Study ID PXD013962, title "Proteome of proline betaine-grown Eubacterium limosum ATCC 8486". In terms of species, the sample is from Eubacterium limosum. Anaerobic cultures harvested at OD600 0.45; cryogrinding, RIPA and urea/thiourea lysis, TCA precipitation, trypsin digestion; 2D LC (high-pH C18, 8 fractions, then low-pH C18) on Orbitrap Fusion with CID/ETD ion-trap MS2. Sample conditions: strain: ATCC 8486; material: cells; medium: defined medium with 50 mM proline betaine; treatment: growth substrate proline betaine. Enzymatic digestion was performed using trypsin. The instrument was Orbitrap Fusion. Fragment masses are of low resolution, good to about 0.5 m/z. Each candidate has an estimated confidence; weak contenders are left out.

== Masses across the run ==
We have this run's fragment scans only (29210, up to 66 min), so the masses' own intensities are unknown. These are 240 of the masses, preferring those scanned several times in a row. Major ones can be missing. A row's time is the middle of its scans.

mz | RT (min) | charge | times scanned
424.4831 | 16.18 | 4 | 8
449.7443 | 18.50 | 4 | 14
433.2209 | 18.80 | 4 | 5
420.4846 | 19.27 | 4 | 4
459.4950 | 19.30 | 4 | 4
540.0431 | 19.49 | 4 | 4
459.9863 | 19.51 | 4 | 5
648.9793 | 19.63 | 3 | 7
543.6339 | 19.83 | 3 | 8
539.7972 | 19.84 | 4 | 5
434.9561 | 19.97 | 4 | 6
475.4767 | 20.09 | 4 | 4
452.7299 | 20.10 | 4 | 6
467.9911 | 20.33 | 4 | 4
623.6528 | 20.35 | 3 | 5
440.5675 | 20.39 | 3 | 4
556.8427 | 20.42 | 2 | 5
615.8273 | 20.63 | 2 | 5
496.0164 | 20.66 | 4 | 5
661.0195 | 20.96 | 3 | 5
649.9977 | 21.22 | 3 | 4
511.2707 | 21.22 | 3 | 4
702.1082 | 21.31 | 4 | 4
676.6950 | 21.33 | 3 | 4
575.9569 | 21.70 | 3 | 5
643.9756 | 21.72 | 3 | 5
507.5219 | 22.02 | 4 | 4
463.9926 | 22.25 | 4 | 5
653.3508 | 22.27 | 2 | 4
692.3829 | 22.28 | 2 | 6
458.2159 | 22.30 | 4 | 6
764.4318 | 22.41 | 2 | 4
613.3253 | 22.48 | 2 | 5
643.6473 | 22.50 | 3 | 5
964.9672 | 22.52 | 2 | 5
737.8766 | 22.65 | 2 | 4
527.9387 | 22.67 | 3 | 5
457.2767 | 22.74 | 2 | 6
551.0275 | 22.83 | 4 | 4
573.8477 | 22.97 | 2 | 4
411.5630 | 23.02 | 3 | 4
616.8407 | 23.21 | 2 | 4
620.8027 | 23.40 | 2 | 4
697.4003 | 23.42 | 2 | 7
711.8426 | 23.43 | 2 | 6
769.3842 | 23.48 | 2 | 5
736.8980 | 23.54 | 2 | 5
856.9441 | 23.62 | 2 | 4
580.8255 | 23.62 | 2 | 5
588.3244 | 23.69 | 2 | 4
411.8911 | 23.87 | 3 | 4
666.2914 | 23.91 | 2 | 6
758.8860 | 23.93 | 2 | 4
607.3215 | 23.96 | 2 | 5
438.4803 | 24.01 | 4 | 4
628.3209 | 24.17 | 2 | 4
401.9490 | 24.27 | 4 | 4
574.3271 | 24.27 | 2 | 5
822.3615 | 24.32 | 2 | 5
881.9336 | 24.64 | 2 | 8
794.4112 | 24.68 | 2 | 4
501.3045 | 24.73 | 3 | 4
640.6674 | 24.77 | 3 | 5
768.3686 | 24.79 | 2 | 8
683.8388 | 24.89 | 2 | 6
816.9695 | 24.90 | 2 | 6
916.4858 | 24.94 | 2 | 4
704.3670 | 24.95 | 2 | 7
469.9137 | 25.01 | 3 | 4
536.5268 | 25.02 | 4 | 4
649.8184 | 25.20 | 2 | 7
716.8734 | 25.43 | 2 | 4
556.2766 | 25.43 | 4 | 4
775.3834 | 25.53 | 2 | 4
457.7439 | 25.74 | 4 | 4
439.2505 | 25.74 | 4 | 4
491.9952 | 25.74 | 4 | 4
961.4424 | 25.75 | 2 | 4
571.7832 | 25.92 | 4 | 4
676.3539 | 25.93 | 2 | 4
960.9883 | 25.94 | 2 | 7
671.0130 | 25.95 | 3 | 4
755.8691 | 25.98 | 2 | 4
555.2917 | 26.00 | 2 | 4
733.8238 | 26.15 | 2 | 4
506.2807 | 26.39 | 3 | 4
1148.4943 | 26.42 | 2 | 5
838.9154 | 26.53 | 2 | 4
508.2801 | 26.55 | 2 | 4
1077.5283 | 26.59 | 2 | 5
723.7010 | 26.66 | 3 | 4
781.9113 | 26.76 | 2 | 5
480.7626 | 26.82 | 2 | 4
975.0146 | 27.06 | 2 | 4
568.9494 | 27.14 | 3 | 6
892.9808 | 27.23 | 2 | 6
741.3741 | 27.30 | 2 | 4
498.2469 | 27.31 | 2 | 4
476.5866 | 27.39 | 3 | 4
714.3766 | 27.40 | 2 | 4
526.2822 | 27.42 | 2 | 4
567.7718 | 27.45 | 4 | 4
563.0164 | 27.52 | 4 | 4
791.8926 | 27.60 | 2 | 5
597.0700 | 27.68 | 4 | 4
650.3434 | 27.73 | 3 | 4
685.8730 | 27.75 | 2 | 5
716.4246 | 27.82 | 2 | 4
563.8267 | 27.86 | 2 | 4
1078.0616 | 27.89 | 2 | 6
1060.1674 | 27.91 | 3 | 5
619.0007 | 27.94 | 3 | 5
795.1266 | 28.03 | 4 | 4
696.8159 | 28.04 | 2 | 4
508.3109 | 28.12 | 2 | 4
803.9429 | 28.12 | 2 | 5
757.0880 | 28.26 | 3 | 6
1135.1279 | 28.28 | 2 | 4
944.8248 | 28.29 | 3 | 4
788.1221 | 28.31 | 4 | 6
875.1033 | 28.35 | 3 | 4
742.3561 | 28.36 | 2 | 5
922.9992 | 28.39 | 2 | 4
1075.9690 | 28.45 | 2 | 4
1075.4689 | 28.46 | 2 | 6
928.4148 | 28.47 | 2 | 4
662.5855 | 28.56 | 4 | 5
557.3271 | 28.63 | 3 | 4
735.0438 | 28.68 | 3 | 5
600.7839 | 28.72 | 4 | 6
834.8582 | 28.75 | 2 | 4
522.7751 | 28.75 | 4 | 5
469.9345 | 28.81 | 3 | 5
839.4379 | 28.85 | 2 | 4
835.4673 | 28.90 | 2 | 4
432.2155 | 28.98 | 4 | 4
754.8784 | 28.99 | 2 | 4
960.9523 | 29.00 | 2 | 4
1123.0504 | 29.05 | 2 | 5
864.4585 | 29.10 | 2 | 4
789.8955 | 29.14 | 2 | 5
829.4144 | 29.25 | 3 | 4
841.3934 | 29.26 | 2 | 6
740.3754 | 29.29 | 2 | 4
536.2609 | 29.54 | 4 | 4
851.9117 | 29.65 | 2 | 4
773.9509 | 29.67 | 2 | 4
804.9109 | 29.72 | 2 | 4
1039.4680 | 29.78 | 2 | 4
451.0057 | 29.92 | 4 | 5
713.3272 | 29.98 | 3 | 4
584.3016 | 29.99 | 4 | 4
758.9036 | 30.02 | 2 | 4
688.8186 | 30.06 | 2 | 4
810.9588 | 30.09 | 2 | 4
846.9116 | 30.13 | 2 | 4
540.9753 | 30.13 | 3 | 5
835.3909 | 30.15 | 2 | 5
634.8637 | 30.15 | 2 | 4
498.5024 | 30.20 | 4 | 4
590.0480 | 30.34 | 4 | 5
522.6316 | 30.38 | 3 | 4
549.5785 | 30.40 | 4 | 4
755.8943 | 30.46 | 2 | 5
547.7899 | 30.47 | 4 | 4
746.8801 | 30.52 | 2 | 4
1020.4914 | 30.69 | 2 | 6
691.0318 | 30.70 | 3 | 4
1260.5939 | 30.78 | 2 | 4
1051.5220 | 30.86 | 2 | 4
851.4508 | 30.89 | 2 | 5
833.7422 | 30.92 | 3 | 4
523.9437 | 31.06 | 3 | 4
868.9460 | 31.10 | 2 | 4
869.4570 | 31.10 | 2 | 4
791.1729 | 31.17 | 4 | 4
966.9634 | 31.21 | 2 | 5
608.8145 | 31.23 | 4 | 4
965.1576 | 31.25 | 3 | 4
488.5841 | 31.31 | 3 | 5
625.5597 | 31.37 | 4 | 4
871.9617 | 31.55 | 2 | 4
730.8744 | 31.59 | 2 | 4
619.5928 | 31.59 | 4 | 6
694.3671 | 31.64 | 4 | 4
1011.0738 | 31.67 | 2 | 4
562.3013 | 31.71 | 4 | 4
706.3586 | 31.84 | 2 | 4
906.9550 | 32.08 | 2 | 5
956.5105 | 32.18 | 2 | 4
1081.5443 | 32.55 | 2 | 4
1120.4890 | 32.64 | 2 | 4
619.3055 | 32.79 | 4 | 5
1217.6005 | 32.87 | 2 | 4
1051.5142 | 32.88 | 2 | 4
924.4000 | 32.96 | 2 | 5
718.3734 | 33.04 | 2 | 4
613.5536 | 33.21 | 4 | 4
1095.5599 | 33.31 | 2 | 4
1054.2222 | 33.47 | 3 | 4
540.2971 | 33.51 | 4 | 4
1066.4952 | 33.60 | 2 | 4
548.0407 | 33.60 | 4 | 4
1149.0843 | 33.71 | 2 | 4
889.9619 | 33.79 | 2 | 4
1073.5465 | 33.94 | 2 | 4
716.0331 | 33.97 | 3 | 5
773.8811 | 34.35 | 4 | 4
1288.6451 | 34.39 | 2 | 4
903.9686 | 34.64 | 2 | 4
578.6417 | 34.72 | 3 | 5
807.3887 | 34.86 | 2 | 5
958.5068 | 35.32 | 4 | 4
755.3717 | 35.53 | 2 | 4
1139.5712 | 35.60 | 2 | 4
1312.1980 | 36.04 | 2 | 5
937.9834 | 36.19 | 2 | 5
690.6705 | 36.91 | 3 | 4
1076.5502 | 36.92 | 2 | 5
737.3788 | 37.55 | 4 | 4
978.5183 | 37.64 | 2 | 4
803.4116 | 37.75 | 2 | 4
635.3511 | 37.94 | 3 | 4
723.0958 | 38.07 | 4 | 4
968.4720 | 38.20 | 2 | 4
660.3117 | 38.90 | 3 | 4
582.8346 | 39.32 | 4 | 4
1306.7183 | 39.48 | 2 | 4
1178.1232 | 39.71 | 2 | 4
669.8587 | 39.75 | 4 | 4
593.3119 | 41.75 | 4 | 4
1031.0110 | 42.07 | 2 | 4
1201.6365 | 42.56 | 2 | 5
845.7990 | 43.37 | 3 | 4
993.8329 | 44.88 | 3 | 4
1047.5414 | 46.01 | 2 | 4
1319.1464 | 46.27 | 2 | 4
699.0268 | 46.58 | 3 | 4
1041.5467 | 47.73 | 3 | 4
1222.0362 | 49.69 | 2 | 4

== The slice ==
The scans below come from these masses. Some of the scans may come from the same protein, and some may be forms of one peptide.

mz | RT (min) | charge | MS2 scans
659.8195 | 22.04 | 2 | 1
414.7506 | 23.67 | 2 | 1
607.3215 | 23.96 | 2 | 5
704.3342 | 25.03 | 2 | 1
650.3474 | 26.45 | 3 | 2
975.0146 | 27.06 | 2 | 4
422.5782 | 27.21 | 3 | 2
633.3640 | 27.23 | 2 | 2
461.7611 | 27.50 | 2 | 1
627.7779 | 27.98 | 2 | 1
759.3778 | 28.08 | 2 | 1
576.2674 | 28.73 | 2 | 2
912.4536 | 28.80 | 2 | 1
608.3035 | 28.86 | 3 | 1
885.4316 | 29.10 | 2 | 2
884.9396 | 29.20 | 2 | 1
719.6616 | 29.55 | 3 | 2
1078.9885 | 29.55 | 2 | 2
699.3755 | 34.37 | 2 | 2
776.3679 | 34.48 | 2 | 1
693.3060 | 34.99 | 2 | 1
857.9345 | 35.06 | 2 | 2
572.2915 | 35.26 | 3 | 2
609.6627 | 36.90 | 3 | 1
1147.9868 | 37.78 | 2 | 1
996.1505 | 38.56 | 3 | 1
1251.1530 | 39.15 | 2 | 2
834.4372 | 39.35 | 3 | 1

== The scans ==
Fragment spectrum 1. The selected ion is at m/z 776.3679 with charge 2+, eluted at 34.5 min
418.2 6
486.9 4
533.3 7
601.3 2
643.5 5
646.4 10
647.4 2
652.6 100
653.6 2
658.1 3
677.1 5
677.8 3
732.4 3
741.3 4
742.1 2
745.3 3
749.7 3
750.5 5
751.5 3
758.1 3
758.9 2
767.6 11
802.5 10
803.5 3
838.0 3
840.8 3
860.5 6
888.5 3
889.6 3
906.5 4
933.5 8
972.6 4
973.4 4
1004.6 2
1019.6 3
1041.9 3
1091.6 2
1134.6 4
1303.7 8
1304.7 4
Interpretation: FTPDSAMGVLDWGR (prob. 0.99)
Protein: DUF2804 domain-containing protein (B2M23_00410, A0AAC9QR08)
Interpreted peaks:
m/z 418.2: y3
m/z 533.3: y4
m/z 601.3: b6-H2O
m/z 646.4: y5
m/z 647.4: y5 13C
m/z 652.6: y12²⁺
m/z 732.4: b7-H2O
m/z 745.3: y6
m/z 750.5: b7
m/z 751.5: b7 13C
m/z 767.6: parent-H2O²⁺
m/z 802.5: y7
m/z 803.5: y7 13C
m/z 888.5: b9-H2O
m/z 906.5: b9
m/z 933.5: y8
m/z 1004.6: y9
m/z 1019.6: b10
m/z 1091.6: y10
m/z 1134.6: b11
m/z 1303.7: y12
m/z 1304.7: y12 13C

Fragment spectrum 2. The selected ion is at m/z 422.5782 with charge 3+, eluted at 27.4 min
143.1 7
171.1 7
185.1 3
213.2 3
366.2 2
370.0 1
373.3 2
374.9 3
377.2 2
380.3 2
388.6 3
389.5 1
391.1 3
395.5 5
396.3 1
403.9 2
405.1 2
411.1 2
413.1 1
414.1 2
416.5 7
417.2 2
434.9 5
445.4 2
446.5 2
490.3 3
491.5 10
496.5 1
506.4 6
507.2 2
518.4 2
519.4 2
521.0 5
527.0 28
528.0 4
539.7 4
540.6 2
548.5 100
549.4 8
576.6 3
Interpretation: GLNLHQILTEK (prob. 0.99)
Protein: Ribulokinase (araB, A0AAC9QUT7)
Interpreted peaks:
m/z 171.1: b2
m/z 377.2: y3
m/z 434.9: y7²⁺
m/z 490.3: y4
m/z 491.5: y8²⁺
m/z 548.5: y9²⁺

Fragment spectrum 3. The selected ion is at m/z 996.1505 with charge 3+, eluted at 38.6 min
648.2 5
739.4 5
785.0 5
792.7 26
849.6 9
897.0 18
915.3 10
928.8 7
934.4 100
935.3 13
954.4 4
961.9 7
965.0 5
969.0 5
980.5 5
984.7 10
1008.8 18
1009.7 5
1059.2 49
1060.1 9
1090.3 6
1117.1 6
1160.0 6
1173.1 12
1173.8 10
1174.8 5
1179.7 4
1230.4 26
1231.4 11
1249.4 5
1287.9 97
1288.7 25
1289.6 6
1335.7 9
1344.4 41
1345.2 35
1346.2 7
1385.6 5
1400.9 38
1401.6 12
Interpretation: SVLLDNDLTGMMLGMTLQTKPEEMYR (prob. 0.90)
Protein: Ribulokinase (araB, A0AAC9QUT7)
Interpreted peaks:
m/z 739.4: b7-H2O
m/z 792.7: y13²⁺
m/z 934.4: y24³⁺
m/z 1008.8: y17²⁺
m/z 1059.2: y18²⁺
m/z 1173.1: y20²⁺
m/z 1230.4: y21²⁺
m/z 1287.9: y22²⁺
m/z 1344.4: y23²⁺
m/z 1385.6: b13-H2O
m/z 1400.9: y24²⁺

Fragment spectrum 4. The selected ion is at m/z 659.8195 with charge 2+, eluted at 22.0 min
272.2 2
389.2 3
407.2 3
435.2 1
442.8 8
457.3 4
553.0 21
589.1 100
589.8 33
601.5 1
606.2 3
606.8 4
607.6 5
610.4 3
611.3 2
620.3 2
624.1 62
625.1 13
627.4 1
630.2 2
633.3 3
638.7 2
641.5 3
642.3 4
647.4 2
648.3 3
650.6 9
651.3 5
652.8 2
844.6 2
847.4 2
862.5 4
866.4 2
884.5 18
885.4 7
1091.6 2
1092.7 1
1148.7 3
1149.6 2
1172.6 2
Interpretation: VDGYPSKDFYK (prob. 0.99)
Protein: Ribulokinase (araB, A0AAC9QUT7)
Interpreted peaks:
m/z 272.2: b3
m/z 407.2: a4
m/z 442.8: y7²⁺
m/z 457.3: y3
m/z 553.0: y9²⁺
m/z 610.4: y10²⁺
m/z 650.6: parent-H2O²⁺
m/z 862.5: b8
m/z 884.5: y7
m/z 885.4: y7 13C
m/z 1172.6: b10

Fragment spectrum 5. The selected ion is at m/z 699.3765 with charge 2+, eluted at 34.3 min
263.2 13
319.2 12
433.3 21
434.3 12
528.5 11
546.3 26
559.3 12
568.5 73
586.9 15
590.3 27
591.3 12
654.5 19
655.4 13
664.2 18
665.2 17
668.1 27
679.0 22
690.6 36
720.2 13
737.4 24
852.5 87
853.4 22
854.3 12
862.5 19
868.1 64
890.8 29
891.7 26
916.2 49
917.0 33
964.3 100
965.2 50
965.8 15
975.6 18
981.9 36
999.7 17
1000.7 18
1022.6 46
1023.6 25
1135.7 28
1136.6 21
Interpretation: YVIGIDFGTLSGR (prob. 0.99)
Protein: Ribulokinase (araB, A0AAC9QUT7)
Interpreted peaks:
m/z 263.2: b2
m/z 319.2: y3
m/z 433.3: b4
m/z 546.3: b5
m/z 568.5: y11²⁺
m/z 590.3: y6
m/z 591.3: y6 13C
m/z 690.6: parent-H2O²⁺
m/z 737.4: y7
m/z 852.5: y8
m/z 853.4: y8 13C
m/z 1022.6: y10
m/z 1023.6: y10 13C
m/z 1135.7: y11
m/z 1136.6: y11 13C

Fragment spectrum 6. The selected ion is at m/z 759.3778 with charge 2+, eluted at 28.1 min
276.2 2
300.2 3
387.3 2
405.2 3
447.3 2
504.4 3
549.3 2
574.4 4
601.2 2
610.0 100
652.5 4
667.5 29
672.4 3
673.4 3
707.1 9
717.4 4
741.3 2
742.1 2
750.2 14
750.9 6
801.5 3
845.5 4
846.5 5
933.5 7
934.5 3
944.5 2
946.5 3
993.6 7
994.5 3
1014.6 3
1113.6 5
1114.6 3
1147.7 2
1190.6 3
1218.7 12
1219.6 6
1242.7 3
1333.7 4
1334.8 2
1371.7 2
Interpretation: ALDPQFENVVEEK (prob. 0.99)
Protein: Ribulokinase (araB, A0AAC9QUT7)
Interpreted peaks:
m/z 276.2: y2
m/z 300.2: b3
m/z 387.3: y3-H2O
m/z 405.2: y3
m/z 504.4: y4
m/z 610.0: y10²⁺
m/z 667.5: y11²⁺
m/z 672.4: b6
m/z 717.4: y6
m/z 750.2: parent-H2O²⁺
m/z 801.5: b7
m/z 846.5: y7
m/z 993.6: y8
m/z 994.5: y8 13C
m/z 1014.6: b9
m/z 1113.6: b10
m/z 1114.6: b10 13C
m/z 1218.7: y10
m/z 1219.6: y10 13C
m/z 1242.7: b11
m/z 1333.7: y11
m/z 1334.8: y11 13C
m/z 1371.7: b12

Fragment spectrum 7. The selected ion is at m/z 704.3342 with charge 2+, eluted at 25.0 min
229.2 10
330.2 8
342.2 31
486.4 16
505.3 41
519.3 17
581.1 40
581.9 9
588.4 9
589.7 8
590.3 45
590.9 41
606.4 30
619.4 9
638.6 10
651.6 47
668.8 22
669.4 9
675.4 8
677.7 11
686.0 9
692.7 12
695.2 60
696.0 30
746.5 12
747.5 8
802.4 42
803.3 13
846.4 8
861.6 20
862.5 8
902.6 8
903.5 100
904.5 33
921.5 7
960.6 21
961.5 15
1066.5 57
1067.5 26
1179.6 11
Interpretation: DILYTPNEEN(deam)AK (prob. 0.55); DILYTPN(deam)EENAK (prob. 0.30)
Too few site-determining ions to place the modification firmly.
Protein: Ribulokinase (araB, A0AAC9QUT7)
Interpreted peaks, assuming the first:
m/z 229.2: b2
m/z 342.2: b3
m/z 505.3: b4
m/z 588.4: b5-H2O
m/z 590.3: y10²⁺
m/z 606.4: b5
m/z 675.4: a6
m/z 695.2: parent-H2O²⁺
m/z 802.4: y7
m/z 803.3: y7 13C
m/z 903.5: y8
m/z 904.5: y8 13C
m/z 1066.5: y9
m/z 1067.5: y9 13C
m/z 1179.6: y10

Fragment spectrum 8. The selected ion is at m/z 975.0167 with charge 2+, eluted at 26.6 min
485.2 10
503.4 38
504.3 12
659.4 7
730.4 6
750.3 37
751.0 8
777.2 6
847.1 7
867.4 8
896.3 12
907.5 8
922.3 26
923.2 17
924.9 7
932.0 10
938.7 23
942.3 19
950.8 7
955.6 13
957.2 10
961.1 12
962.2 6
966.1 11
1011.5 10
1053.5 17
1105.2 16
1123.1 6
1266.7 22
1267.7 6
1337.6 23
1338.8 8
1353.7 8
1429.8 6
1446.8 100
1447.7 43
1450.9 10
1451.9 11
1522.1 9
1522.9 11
Interpretation: VGTAVAIANVDAHAGVPGAMK (prob. 0.99)
Protein: Ribulokinase (araB, A0AAC9QUT7)
Interpreted peaks:
m/z 485.2: y5-H2O
m/z 503.4: y5
m/z 504.3: y5 13C
m/z 659.4: y7
m/z 730.4: y8
m/z 867.4: y9
m/z 938.7: y10
m/z 966.1: parent-H2O²⁺
m/z 1011.5: b11
m/z 1053.5: y11
m/z 1266.7: y13
m/z 1267.7: y13 13C
m/z 1337.6: y14
m/z 1338.8: y14 13C
m/z 1429.8: b16-NH3
m/z 1446.8: b16
m/z 1447.7: b16 13C
m/z 1450.9: y15
m/z 1451.9: y15 13C

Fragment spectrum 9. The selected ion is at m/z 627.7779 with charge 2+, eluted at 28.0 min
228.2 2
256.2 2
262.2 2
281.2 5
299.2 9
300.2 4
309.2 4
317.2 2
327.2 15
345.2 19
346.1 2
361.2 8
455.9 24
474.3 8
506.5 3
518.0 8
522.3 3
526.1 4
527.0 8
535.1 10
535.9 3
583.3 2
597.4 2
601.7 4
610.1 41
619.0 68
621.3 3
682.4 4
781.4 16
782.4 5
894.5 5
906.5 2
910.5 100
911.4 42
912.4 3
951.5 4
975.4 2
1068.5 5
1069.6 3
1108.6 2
Interpretation: ADGTPMC(cam)FLDK (prob. 0.99)
Protein: Ribulokinase (araB, A0AAC9QUT7)
Interpreted peaks:
m/z 262.2: y2
m/z 317.2: a4
m/z 327.2: b4-H2O
m/z 345.2: b4
m/z 455.9: y7²⁺
m/z 506.5: y8²⁺
m/z 522.3: y4
m/z 535.1: y9²⁺
m/z 619.0: parent-H2O²⁺
m/z 682.4: y5
m/z 910.5: y7
m/z 911.4: y7 13C
m/z 975.4: b9-H2O
m/z 1068.5: y9
m/z 1069.6: y9 13C
m/z 1108.6: b10

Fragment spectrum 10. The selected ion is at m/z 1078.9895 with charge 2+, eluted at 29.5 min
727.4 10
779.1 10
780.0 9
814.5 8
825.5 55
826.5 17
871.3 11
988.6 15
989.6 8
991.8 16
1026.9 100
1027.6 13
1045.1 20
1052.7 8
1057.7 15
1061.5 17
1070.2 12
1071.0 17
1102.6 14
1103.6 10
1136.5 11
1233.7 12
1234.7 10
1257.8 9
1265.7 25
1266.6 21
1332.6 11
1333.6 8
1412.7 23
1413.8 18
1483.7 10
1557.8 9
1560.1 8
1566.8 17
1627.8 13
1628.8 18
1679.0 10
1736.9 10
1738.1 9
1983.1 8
Interpretation: TGEEIGSAFYNYPHAVMDR (prob. 0.99)
Protein: Ribulokinase (araB, A0AAC9QUT7)
Interpreted peaks:
m/z 727.4: b8-H2O
m/z 814.5: y14²⁺
m/z 825.5: y7
m/z 826.5: y7 13C
m/z 871.3: y15²⁺
m/z 988.6: y8
m/z 989.6: y8 13C
m/z 1070.2: parent-H2O²⁺
m/z 1102.6: y9
m/z 1103.6: y9 13C
m/z 1265.7: y10
m/z 1266.6: y10 13C
m/z 1332.6: b12
m/z 1333.6: b12 13C
m/z 1412.7: y11 or b13-NH3
m/z 1483.7: y12
m/z 1566.8: b14
m/z 1627.8: y14
m/z 1736.9: b16
m/z 1983.1: b18

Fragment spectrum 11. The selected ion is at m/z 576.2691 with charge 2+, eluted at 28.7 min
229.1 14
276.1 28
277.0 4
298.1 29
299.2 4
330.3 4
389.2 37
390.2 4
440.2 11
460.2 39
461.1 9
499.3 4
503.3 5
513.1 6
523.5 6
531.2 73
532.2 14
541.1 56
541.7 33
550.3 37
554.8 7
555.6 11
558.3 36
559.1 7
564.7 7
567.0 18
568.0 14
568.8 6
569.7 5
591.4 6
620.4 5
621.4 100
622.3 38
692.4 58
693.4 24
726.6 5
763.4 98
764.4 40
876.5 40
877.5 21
Interpretation: DC(cam)IAAPWYR (prob. 0.99)
Protein: DUF2804 domain-containing protein (B2M23_00410, A0AAC9QR08)
Interpreted peaks:
m/z 276.1: b2
m/z 389.2: b3
m/z 390.2: b3 13C
m/z 460.2: b4
m/z 461.1: b4 13C
m/z 503.3: a5
m/z 513.1: b5-H2O
m/z 531.2: b5
m/z 532.2: b5 13C
m/z 567.0: parent-H2O²⁺
m/z 621.4: y4
m/z 622.3: y4 13C
m/z 692.4: y5
m/z 693.4: y5 13C
m/z 763.4: y6
m/z 764.4: y6 13C
m/z 876.5: y7
m/z 877.5: y7 13C

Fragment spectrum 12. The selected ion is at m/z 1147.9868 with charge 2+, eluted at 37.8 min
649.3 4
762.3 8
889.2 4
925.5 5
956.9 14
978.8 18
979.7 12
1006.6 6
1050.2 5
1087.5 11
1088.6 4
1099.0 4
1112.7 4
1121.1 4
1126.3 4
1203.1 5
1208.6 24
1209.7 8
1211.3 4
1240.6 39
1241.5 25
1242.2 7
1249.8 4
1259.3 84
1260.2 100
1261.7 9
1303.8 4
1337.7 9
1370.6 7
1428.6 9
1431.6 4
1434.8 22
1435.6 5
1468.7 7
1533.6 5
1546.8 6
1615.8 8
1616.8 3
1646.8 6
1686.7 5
Interpretation: DESGGYAFMEPWYLTSNDGR (prob. 0.90)
Protein: DUF2804 domain-containing protein (B2M23_00410, A0AAC9QR08)
Interpreted peaks:
m/z 649.3: y6
m/z 762.3: y7
m/z 925.5: y8
m/z 1087.5: b10
m/z 1088.6: b10 13C
m/z 1208.6: y10
m/z 1209.7: y10 13C
m/z 1337.7: y11
m/z 1370.6: b12
m/z 1468.7: y12
m/z 1533.6: b13
m/z 1615.8: y13
m/z 1616.8: y13 13C
m/z 1646.8: b14
m/z 1686.7: y14

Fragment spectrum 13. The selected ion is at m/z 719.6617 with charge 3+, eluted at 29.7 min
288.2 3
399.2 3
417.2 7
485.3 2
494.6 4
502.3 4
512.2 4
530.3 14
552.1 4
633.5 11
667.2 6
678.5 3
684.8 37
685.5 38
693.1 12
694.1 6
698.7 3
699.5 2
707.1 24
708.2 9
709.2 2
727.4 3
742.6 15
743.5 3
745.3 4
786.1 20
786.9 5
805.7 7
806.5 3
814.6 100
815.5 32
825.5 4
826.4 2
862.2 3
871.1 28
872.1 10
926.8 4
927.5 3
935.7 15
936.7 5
Same neutral mass as scan 10, at another charge and at about the same time. Shared peaks include scan 10's y7, y14²⁺ and y15²⁺.
Interpretation: TGEEIGSAFYNYPHAVMDR (prob. 0.99)
Protein: Ribulokinase (araB, A0AAC9QUT7)
Interpreted peaks:
m/z 288.2: b3
m/z 399.2: b4-H2O
m/z 417.2: b4
m/z 512.2: b5-H2O
m/z 530.3: b5
m/z 552.1: y9²⁺
m/z 633.5: y10²⁺
m/z 707.1: y11²⁺
m/z 727.4: b8-H2O
m/z 742.6: y12²⁺
m/z 745.3: b8
m/z 786.1: y13²⁺
m/z 814.6: y14²⁺
m/z 825.5: y7
m/z 826.4: y7 13C
m/z 871.1: y15²⁺
m/z 935.7: y16²⁺

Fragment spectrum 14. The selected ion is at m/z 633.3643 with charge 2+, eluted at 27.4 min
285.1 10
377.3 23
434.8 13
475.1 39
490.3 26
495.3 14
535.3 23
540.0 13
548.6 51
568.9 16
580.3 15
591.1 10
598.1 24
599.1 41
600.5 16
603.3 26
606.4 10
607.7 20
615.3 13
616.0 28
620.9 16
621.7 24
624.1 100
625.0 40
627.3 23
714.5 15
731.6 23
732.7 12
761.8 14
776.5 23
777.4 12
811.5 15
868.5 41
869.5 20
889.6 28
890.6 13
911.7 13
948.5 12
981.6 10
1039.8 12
The same neutral mass as scan 2, at another charge and at about the same time. Recurring here: that scan's y3, y4, y7²⁺ and y9²⁺.
Interpretation: GLNLHQILTEK (prob. 0.99)
Protein: Ribulokinase (araB, A0AAC9QUT7)
Interpreted peaks:
m/z 285.1: b3
m/z 377.3: y3
m/z 434.8: y7²⁺
m/z 490.3: y4
m/z 535.3: b5
m/z 548.6: y9²⁺
m/z 603.3: y5
m/z 624.1: parent-H2O²⁺
m/z 714.5: y6-NH3
m/z 731.6: y6
m/z 732.7: y6 13C
m/z 776.5: b7
m/z 777.4: b7 13C
m/z 868.5: y7
m/z 869.5: y7 13C
m/z 889.6: b8
m/z 890.6: b8 13C
m/z 981.6: y8

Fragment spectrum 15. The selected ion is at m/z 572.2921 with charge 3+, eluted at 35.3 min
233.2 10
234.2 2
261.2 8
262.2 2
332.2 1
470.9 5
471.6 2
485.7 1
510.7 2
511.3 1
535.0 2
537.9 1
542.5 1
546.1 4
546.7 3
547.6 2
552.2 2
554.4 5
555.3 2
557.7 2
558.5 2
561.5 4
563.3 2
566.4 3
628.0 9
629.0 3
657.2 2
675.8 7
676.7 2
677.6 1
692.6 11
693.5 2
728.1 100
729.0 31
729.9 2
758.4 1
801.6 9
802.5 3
Interpretation: LFAEYAILHDYFGR (prob. 0.99)
Protein: Ribulokinase (araB, A0AAC9QUT7)
Interpreted peaks:
m/z 233.2: a2
m/z 261.2: b2
m/z 546.7: y9²⁺
m/z 566.4: parent-H2O³⁺
m/z 628.0: y10²⁺
m/z 692.6: y11²⁺
m/z 728.1: y12²⁺
m/z 801.6: y13²⁺

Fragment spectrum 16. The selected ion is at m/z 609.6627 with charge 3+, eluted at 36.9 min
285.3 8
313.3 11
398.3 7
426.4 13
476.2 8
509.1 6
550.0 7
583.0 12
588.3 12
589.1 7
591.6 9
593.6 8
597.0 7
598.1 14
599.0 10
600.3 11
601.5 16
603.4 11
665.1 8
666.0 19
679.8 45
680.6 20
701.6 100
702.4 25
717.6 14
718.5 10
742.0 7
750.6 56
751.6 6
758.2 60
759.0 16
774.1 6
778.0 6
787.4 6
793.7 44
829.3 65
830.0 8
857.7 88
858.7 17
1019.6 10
Interpretation: IGAAIAELAAAYLEAHSR (prob. 0.99)
Protein: Four-carbon acid sugar kinase family protein (PTZ04_00850, A0ABT5UIR5)
Interpreted peaks:
m/z 285.3: a4
m/z 313.3: b4
m/z 398.3: a5
m/z 426.4: b5
m/z 601.5: y11²⁺
m/z 666.0: y12²⁺
m/z 679.8: b14²⁺
m/z 701.6: y13²⁺
m/z 758.2: y14²⁺
m/z 793.7: y15²⁺
m/z 829.3: y16²⁺
m/z 857.7: y17²⁺

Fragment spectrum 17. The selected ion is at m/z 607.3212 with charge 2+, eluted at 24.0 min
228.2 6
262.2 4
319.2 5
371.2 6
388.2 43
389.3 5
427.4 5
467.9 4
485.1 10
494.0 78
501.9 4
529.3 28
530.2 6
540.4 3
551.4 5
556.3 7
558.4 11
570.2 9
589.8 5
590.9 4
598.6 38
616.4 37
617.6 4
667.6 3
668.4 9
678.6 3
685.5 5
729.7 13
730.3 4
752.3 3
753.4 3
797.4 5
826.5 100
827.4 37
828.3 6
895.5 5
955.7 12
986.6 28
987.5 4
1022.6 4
Interpretation: LNC(cam)PISPIGSR (prob. 0.99)
Protein: Ribulokinase (araB, A0AAC9QUT7)
Interpreted peaks:
m/z 228.2: b2
m/z 262.2: y2
m/z 319.2: y3
m/z 371.2: b3-NH3
m/z 388.2: b3
m/z 389.3: b3 13C
m/z 485.1: b4
m/z 494.0: y9²⁺
m/z 529.3: y5
m/z 530.2: y5 13C
m/z 598.6: parent-H2O²⁺
m/z 616.4: y6
m/z 668.4: b6-NH3
m/z 685.5: b6
m/z 826.5: y8
m/z 827.4: y8 13C
m/z 895.5: b8
m/z 986.6: y9
m/z 987.5: y9 13C
m/z 1022.6: b10-NH3

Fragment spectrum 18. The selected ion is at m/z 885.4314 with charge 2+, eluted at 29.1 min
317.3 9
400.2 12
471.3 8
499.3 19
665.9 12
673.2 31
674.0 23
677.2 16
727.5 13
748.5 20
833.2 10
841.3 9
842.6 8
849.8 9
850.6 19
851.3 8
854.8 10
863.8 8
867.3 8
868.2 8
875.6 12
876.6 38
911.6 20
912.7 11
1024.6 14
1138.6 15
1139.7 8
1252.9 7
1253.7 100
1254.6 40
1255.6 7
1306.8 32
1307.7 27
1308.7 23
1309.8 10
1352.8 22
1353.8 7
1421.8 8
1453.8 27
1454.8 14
Interpretation: C(cam)GVTVN(deam)NLYATGGIAMK (prob. 0.70); C(cam)GVTVNN(deam)LYATGGIAMK (prob. 0.30)
Too few site-determining ions to place the modification firmly.
Protein: Ribulokinase (araB, A0AAC9QUT7)
Interpreted peaks, assuming the first:
m/z 317.3: b3
m/z 400.2: b4-H2O
m/z 499.3: b5-H2O
m/z 727.5: y14²⁺
m/z 748.5: y8
m/z 876.6: parent-H2O²⁺
m/z 911.6: y9
m/z 912.7: y9 13C
m/z 1024.6: y10
m/z 1138.6: y11
m/z 1139.7: y11 13C
m/z 1253.7: y12
m/z 1254.6: y12 13C
m/z 1352.8: y13
m/z 1353.8: y13 13C
m/z 1421.8: b14
m/z 1453.8: y14
m/z 1454.8: y14 13C

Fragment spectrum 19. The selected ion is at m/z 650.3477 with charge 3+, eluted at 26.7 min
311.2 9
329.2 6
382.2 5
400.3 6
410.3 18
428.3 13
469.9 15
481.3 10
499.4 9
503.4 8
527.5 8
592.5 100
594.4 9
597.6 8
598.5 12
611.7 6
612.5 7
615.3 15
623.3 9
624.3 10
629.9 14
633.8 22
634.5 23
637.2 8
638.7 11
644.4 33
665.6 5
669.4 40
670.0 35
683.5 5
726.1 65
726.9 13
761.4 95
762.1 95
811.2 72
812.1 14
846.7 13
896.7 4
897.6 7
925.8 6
Interpretation: VGTAVAIANVDAHAGVPGAMK (prob. 0.99)
Protein: Ribulokinase (araB, A0AAC9QUT7)
Interpreted peaks:
m/z 311.2: b4-H2O
m/z 329.2: b4
m/z 400.3: a5
m/z 410.3: b5-H2O
m/z 428.3: b5
m/z 469.9: y10²⁺
m/z 481.3: b6-H2O
m/z 499.4: b6
m/z 503.4: y5
m/z 527.5: y11²⁺
m/z 594.4: b7-H2O
m/z 598.5: y19³⁺
m/z 612.5: b7
m/z 633.8: y13²⁺
m/z 644.4: parent-H2O³⁺
m/z 669.4: y14²⁺
m/z 683.5: b8
m/z 726.1: y15²⁺
m/z 761.4: y16²⁺
m/z 811.2: y17²⁺
m/z 846.7: y18²⁺
m/z 896.7: b10
m/z 925.8: y20²⁺

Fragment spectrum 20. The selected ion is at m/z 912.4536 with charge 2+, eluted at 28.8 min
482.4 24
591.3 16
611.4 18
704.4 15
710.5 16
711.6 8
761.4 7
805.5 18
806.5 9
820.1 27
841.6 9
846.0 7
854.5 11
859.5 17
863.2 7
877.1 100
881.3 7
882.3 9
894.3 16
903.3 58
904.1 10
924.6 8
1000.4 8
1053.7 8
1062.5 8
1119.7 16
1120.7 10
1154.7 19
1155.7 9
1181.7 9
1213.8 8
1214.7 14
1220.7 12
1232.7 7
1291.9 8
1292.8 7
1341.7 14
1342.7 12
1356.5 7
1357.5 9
Interpretation: DWTEHTETIVEPLPR isolated at M+1 (prob. 0.99)
Protein: DUF2804 domain-containing protein (B2M23_00410, A0AAC9QR08)
Interpreted peaks:
m/z 482.4: y4
m/z 611.4: y5
m/z 710.5: y6
m/z 711.6: y6 13C
m/z 761.4: y13²⁺
m/z 805.5: y7-H2O
m/z 806.5: y7-H2O 13C
m/z 854.5: y14²⁺
m/z 881.3: b7-H2O
m/z 903.3: parent-H2O²⁺
m/z 924.6: y8
m/z 1000.4: b8
m/z 1053.7: y9
m/z 1154.7: y10
m/z 1155.7: y10 13C
m/z 1341.7: b11
m/z 1342.7: b11 13C

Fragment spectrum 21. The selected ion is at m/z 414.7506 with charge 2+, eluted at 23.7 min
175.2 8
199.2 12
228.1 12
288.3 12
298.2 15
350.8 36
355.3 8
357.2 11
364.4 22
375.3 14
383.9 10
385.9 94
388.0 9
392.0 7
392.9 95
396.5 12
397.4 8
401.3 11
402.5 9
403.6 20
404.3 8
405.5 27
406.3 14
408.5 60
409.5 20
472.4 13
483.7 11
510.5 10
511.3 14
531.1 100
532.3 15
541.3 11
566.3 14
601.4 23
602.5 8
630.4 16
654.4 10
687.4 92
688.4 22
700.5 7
Interpretation: GAVEALIR (prob. 0.99)
Protein: Four-carbon acid sugar kinase family protein (PTZ04_00850, A0ABT5UIR5)
Interpreted peaks:
m/z 175.2: y1
m/z 228.1: b3
m/z 288.3: y2
m/z 350.8: y6²⁺
m/z 357.2: b4
m/z 401.3: y3
m/z 472.4: y4
m/z 541.3: b6
m/z 601.4: y5
m/z 602.5: y5 13C
m/z 654.4: b7
m/z 700.5: y6

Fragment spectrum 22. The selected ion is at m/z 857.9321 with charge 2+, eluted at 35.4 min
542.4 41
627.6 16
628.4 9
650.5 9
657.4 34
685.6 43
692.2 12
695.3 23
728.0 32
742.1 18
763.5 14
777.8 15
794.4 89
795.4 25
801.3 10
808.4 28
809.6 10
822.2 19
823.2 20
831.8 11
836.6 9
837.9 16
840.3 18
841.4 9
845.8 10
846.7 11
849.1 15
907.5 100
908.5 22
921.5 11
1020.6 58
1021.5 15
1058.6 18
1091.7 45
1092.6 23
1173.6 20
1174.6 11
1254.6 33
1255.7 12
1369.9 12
Interpretation: LFAEYAILHDYFGR (prob. 0.99)
Protein: Ribulokinase (araB, A0AAC9QUT7)
Interpreted peaks:
m/z 542.4: y4
m/z 657.4: y5
m/z 695.3: b6
m/z 728.0: y12²⁺
m/z 794.4: y6
m/z 795.4: y6 13C
m/z 808.4: b7
m/z 809.6: b7 13C
m/z 849.1: parent-H2O²⁺
m/z 907.5: y7
m/z 908.5: y7 13C
m/z 921.5: b8
m/z 1020.6: y8
m/z 1021.5: y8 13C
m/z 1058.6: b9
m/z 1091.7: y9
m/z 1092.6: y9 13C
m/z 1173.6: b10
m/z 1174.6: b10 13C
m/z 1254.6: y10
m/z 1255.7: y10 13C

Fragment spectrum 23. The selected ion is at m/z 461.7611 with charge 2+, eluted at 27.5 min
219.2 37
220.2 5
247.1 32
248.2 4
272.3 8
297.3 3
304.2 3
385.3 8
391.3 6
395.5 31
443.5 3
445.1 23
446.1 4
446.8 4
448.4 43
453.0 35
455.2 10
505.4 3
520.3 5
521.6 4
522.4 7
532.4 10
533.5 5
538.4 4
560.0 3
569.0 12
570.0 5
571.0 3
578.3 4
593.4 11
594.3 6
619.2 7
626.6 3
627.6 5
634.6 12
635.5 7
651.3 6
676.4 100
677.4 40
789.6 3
Interpretation: FVGSFIPR (prob. 0.99)
Protein: DUF2804 domain-containing protein (B2M23_00410, A0AAC9QR08)
Interpreted peaks:
m/z 219.2: a2
m/z 247.1: b2
m/z 272.3: y2
m/z 304.2: b3
m/z 385.3: y3
m/z 391.3: b4
m/z 453.0: parent-H2O²⁺
m/z 520.3: b5-H2O
m/z 532.4: y4
m/z 538.4: b5
m/z 651.3: b6
m/z 676.4: y6
m/z 677.4: y6 13C

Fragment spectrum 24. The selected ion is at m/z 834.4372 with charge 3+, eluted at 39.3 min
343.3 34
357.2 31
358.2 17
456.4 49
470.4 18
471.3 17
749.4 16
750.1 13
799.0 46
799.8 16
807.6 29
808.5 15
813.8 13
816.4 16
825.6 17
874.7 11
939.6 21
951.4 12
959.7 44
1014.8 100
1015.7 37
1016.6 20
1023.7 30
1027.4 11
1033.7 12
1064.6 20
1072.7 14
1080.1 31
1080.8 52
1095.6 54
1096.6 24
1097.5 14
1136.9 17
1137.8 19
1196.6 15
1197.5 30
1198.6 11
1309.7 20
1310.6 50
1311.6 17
Interpretation: TQVDPADVIGVGVDFTAC(cam)TVLPVK (prob. 0.90)
Protein: Ribulokinase (araB, A0AAC9QUT7)
Interpreted peaks:
m/z 343.3: y3
m/z 456.4: y4
m/z 470.4: b9²⁺
m/z 799.0: b16-H2O²⁺
m/z 816.4: y7
m/z 939.6: b9
m/z 1014.8: b20-H2O²⁺
m/z 1023.7: b20²⁺
m/z 1080.1: b21²⁺
m/z 1095.6: b11
m/z 1096.6: b11 13C
m/z 1136.9: y22²⁺

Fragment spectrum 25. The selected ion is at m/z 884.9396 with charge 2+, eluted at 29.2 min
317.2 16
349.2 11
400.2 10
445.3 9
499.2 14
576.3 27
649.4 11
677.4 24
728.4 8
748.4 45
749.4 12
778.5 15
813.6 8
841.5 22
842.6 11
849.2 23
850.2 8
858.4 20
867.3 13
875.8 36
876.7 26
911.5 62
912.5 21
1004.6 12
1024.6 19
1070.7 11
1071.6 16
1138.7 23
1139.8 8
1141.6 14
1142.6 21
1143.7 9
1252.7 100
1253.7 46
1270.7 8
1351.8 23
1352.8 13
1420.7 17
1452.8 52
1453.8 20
Interpretation: C(cam)GVTVNNLYATGGIAMK (prob. 0.99)
Protein: Ribulokinase (araB, A0AAC9QUT7)
Interpreted peaks:
m/z 317.2: b3
m/z 349.2: y3
m/z 400.2: b4-H2O
m/z 445.3: y4-NH3
m/z 499.2: b5-H2O
m/z 576.3: y6
m/z 677.4: y7
m/z 728.4: b7-NH3
m/z 748.4: y8
m/z 749.4: y8 13C
m/z 841.5: b8-NH3
m/z 842.6: b8-NH3 13C
m/z 858.4: b8
m/z 875.8: parent-H2O²⁺
m/z 911.5: y9
m/z 912.5: y9 13C
m/z 1004.6: b9-NH3
m/z 1024.6: y10
m/z 1138.7: y11
m/z 1139.8: y11 13C
m/z 1252.7: y12
m/z 1253.7: y12 13C
m/z 1351.8: y13
m/z 1352.8: y13 13C
m/z 1420.7: b14
m/z 1452.8: y14
m/z 1453.8: y14 13C

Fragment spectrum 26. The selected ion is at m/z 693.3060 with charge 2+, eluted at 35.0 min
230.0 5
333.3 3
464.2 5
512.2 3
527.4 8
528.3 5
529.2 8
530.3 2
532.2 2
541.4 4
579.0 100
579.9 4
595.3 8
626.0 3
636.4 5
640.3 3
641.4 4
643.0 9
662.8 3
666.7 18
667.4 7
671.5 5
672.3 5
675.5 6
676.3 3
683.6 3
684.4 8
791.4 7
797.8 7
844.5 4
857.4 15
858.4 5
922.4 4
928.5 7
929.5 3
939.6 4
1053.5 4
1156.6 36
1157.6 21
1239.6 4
Interpretation: NDPMAYVMMWK (prob. 0.99)
Protein: Ribulokinase (araB, A0AAC9QUT7)
Interpreted peaks:
m/z 230.0: b2
m/z 333.3: y2
m/z 464.2: y3
m/z 512.2: b5-NH3
m/z 529.2: b5
m/z 579.0: y9²⁺
m/z 595.3: y4
m/z 636.4: y10²⁺
m/z 684.4: parent-H2O²⁺
m/z 791.4: b7
m/z 857.4: y6
m/z 858.4: y6 13C
m/z 922.4: b8
m/z 928.5: y7
m/z 929.5: y7 13C
m/z 1053.5: b9
m/z 1156.6: y9
m/z 1157.6: y9 13C
m/z 1239.6: b10

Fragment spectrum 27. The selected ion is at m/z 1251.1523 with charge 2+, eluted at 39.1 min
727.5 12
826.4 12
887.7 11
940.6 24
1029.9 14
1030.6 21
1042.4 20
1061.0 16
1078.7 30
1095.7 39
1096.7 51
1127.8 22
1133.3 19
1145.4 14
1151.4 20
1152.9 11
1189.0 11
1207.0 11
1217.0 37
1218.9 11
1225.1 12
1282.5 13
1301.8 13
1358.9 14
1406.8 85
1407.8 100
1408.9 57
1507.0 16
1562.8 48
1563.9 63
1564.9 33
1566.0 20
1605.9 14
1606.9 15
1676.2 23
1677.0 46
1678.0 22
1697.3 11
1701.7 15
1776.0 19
Interpretation: TQVDPADVIGVGVDFTAC(cam)TVLPVK (prob. 0.90)
Protein: Ribulokinase (araB, A0AAC9QUT7)
Interpreted peaks:
m/z 727.5: b7
m/z 826.4: b8
m/z 887.7: y8
m/z 1029.9: y20²⁺
m/z 1078.7: b11-NH3
m/z 1095.7: b11
m/z 1127.8: y22-H2O²⁺
m/z 1152.9: b12
m/z 1406.8: y13
m/z 1562.8: y15
m/z 1676.2: y16

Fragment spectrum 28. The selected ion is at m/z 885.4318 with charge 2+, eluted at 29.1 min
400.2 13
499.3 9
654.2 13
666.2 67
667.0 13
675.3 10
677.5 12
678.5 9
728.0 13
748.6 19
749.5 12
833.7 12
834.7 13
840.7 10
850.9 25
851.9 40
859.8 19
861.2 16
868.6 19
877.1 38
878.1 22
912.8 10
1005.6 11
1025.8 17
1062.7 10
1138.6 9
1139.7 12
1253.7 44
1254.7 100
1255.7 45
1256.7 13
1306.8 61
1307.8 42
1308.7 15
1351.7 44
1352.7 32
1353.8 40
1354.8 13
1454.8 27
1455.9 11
Interpretation: C(cam)GVTVNN(deam)LYATGGIAMK (prob. 0.30); C(cam)GVTVN(deam)NLYATGGIAMK (prob. 0.20)
Too few site-determining ions to place the modification firmly.
Protein: Ribulokinase (araB, A0AAC9QUT7), if the peptide is right
Interpreted peaks, assuming the first:
m/z 400.2: b4-H2O
m/z 499.3: b5-H2O
m/z 677.5: y7
m/z 748.6: y8
m/z 1005.6: b9-NH3
m/z 1139.7: y11
m/z 1253.7: y12

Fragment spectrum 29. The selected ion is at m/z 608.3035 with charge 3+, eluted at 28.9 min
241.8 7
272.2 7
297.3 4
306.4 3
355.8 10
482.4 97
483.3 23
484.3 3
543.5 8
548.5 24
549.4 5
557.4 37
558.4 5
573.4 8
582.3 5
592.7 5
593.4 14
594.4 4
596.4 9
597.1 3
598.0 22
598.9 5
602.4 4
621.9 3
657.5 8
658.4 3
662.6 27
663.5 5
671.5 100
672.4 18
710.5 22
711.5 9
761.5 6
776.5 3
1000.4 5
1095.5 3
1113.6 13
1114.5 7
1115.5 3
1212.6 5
Interpretation: DWTEHTETIVEPLPR (prob. 0.90)
Protein: DUF2804 domain-containing protein (B2M23_00410, A0AAC9QR08)
Interpreted peaks:
m/z 241.8: y4²⁺
m/z 272.2: y2
m/z 306.4: y5²⁺
m/z 355.8: y6²⁺
m/z 482.4: y4
m/z 483.3: y4 13C
m/z 548.5: b9-H2O²⁺
m/z 557.4: b9²⁺
m/z 593.4: y5-H2O
m/z 598.0: b10-H2O²⁺
m/z 602.4: parent-H2O³⁺
m/z 662.6: b11-H2O²⁺
m/z 671.5: b11²⁺
m/z 710.5: y6
m/z 711.5: y6 13C
m/z 761.5: y13²⁺
m/z 776.5: b13²⁺
m/z 1000.4: b8
m/z 1095.5: b9-H2O
m/z 1113.6: b9
m/z 1114.5: b9 13C
m/z 1212.6: b10

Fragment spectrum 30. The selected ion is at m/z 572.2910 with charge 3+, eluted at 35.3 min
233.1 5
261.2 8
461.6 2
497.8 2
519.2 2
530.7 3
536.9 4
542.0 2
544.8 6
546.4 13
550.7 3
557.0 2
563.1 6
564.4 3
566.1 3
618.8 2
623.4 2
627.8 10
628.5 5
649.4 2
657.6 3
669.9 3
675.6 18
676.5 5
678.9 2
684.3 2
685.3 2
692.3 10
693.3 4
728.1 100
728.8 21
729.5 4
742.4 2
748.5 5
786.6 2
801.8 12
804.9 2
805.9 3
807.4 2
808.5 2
Same precursor as scan 15 and at about the same time. The peaks in common include scan 15's b2, y9²⁺, y10²⁺, y11²⁺, y12²⁺ and y13²⁺.
Interpretation: LFAEYAILHDYFGR (prob. 0.99)
Protein: Ribulokinase (araB, A0AAC9QUT7)
Interpreted peaks:
m/z 233.1: a2
m/z 261.2: b2
m/z 546.4: y9²⁺
m/z 627.8: y10²⁺
m/z 692.3: y11²⁺
m/z 728.1: y12²⁺
m/z 742.4: b12²⁺
m/z 801.8: y13²⁺
m/z 808.5: b7

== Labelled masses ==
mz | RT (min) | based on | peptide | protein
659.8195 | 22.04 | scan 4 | VDGYPSKDFYK | araB
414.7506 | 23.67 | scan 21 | GAVEALIR | Four-carbon acid sugar kinase family protein (A0ABT5UIR5)
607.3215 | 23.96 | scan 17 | LNC(cam)PISPIGSR | araB
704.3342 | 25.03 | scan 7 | DILYTPNEEN(deam)AK (site uncertain) | araB
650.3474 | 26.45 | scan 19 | VGTAVAIANVDAHAGVPGAMK | araB
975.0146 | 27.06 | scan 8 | VGTAVAIANVDAHAGVPGAMK | araB
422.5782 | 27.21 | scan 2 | GLNLHQILTEK | araB
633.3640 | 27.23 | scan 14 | GLNLHQILTEK | araB
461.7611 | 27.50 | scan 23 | FVGSFIPR | DUF2804 domain-containing protein (A0AAC9QR08)
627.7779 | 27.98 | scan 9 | ADGTPMC(cam)FLDK | araB
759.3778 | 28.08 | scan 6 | ALDPQFENVVEEK | araB
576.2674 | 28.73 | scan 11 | DC(cam)IAAPWYR | DUF2804 domain-containing protein (A0AAC9QR08)
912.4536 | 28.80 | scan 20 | DWTEHTETIVEPLPR isolated at M+1 | DUF2804 domain-containing protein (A0AAC9QR08)
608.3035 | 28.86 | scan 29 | DWTEHTETIVEPLPR | DUF2804 domain-containing protein (A0AAC9QR08)
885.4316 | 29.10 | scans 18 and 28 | C(cam)GVTVN(deam)NLYATGGIAMK (site uncertain) | araB
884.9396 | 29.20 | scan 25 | C(cam)GVTVNNLYATGGIAMK | araB
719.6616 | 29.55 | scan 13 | TGEEIGSAFYNYPHAVMDR | araB
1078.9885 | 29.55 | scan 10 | TGEEIGSAFYNYPHAVMDR | araB
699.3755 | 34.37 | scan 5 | YVIGIDFGTLSGR | araB
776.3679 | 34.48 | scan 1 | FTPDSAMGVLDWGR | DUF2804 domain-containing protein (A0AAC9QR08)
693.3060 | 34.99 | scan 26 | NDPMAYVMMWK | araB
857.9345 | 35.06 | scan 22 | LFAEYAILHDYFGR | araB
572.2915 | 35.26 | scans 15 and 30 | LFAEYAILHDYFGR | araB
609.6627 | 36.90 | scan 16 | IGAAIAELAAAYLEAHSR | Four-carbon acid sugar kinase family protein (A0ABT5UIR5)
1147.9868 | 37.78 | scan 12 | DESGGYAFMEPWYLTSNDGR | DUF2804 domain-containing protein (A0AAC9QR08)
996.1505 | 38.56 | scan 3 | SVLLDNDLTGMMLGMTLQTKPEEMYR | araB
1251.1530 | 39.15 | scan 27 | TQVDPADVIGVGVDFTAC(cam)TVLPVK | araB
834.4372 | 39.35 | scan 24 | TQVDPADVIGVGVDFTAC(cam)TVLPVK | araB

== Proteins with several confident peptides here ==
- Scans 1, 11, 12, 20, 23 and 29: 5 peptides of DUF2804 domain-containing protein (B2M23_00410, A0AAC9QR08). These scans cover residues 36-44, 82-96, 194-207 and 268-295 of its 346 residues.
- Scans 2, 3, 4, 5, 6, 7, 8, 9, 10, 13, 14, 15, 17, 18, 19, 22, 24, 25, 26, 27 and 30: 14 peptides of Ribulokinase (araB, A0AAC9QUT7). These scans cover residues 4-16, 24-42, 77-111, 114-124, 211-245, 261-281, 357-367, 389-414, 434-450, 509-520 and 525-538 of its 556 residues. Scan 28 may belong here too.
- Scans 16 and 21: 2 peptides of Four-carbon acid sugar kinase family protein (PTZ04_00850, A0ABT5UIR5). These scans cover residues 182-189 and 337-354 of its 432 residues.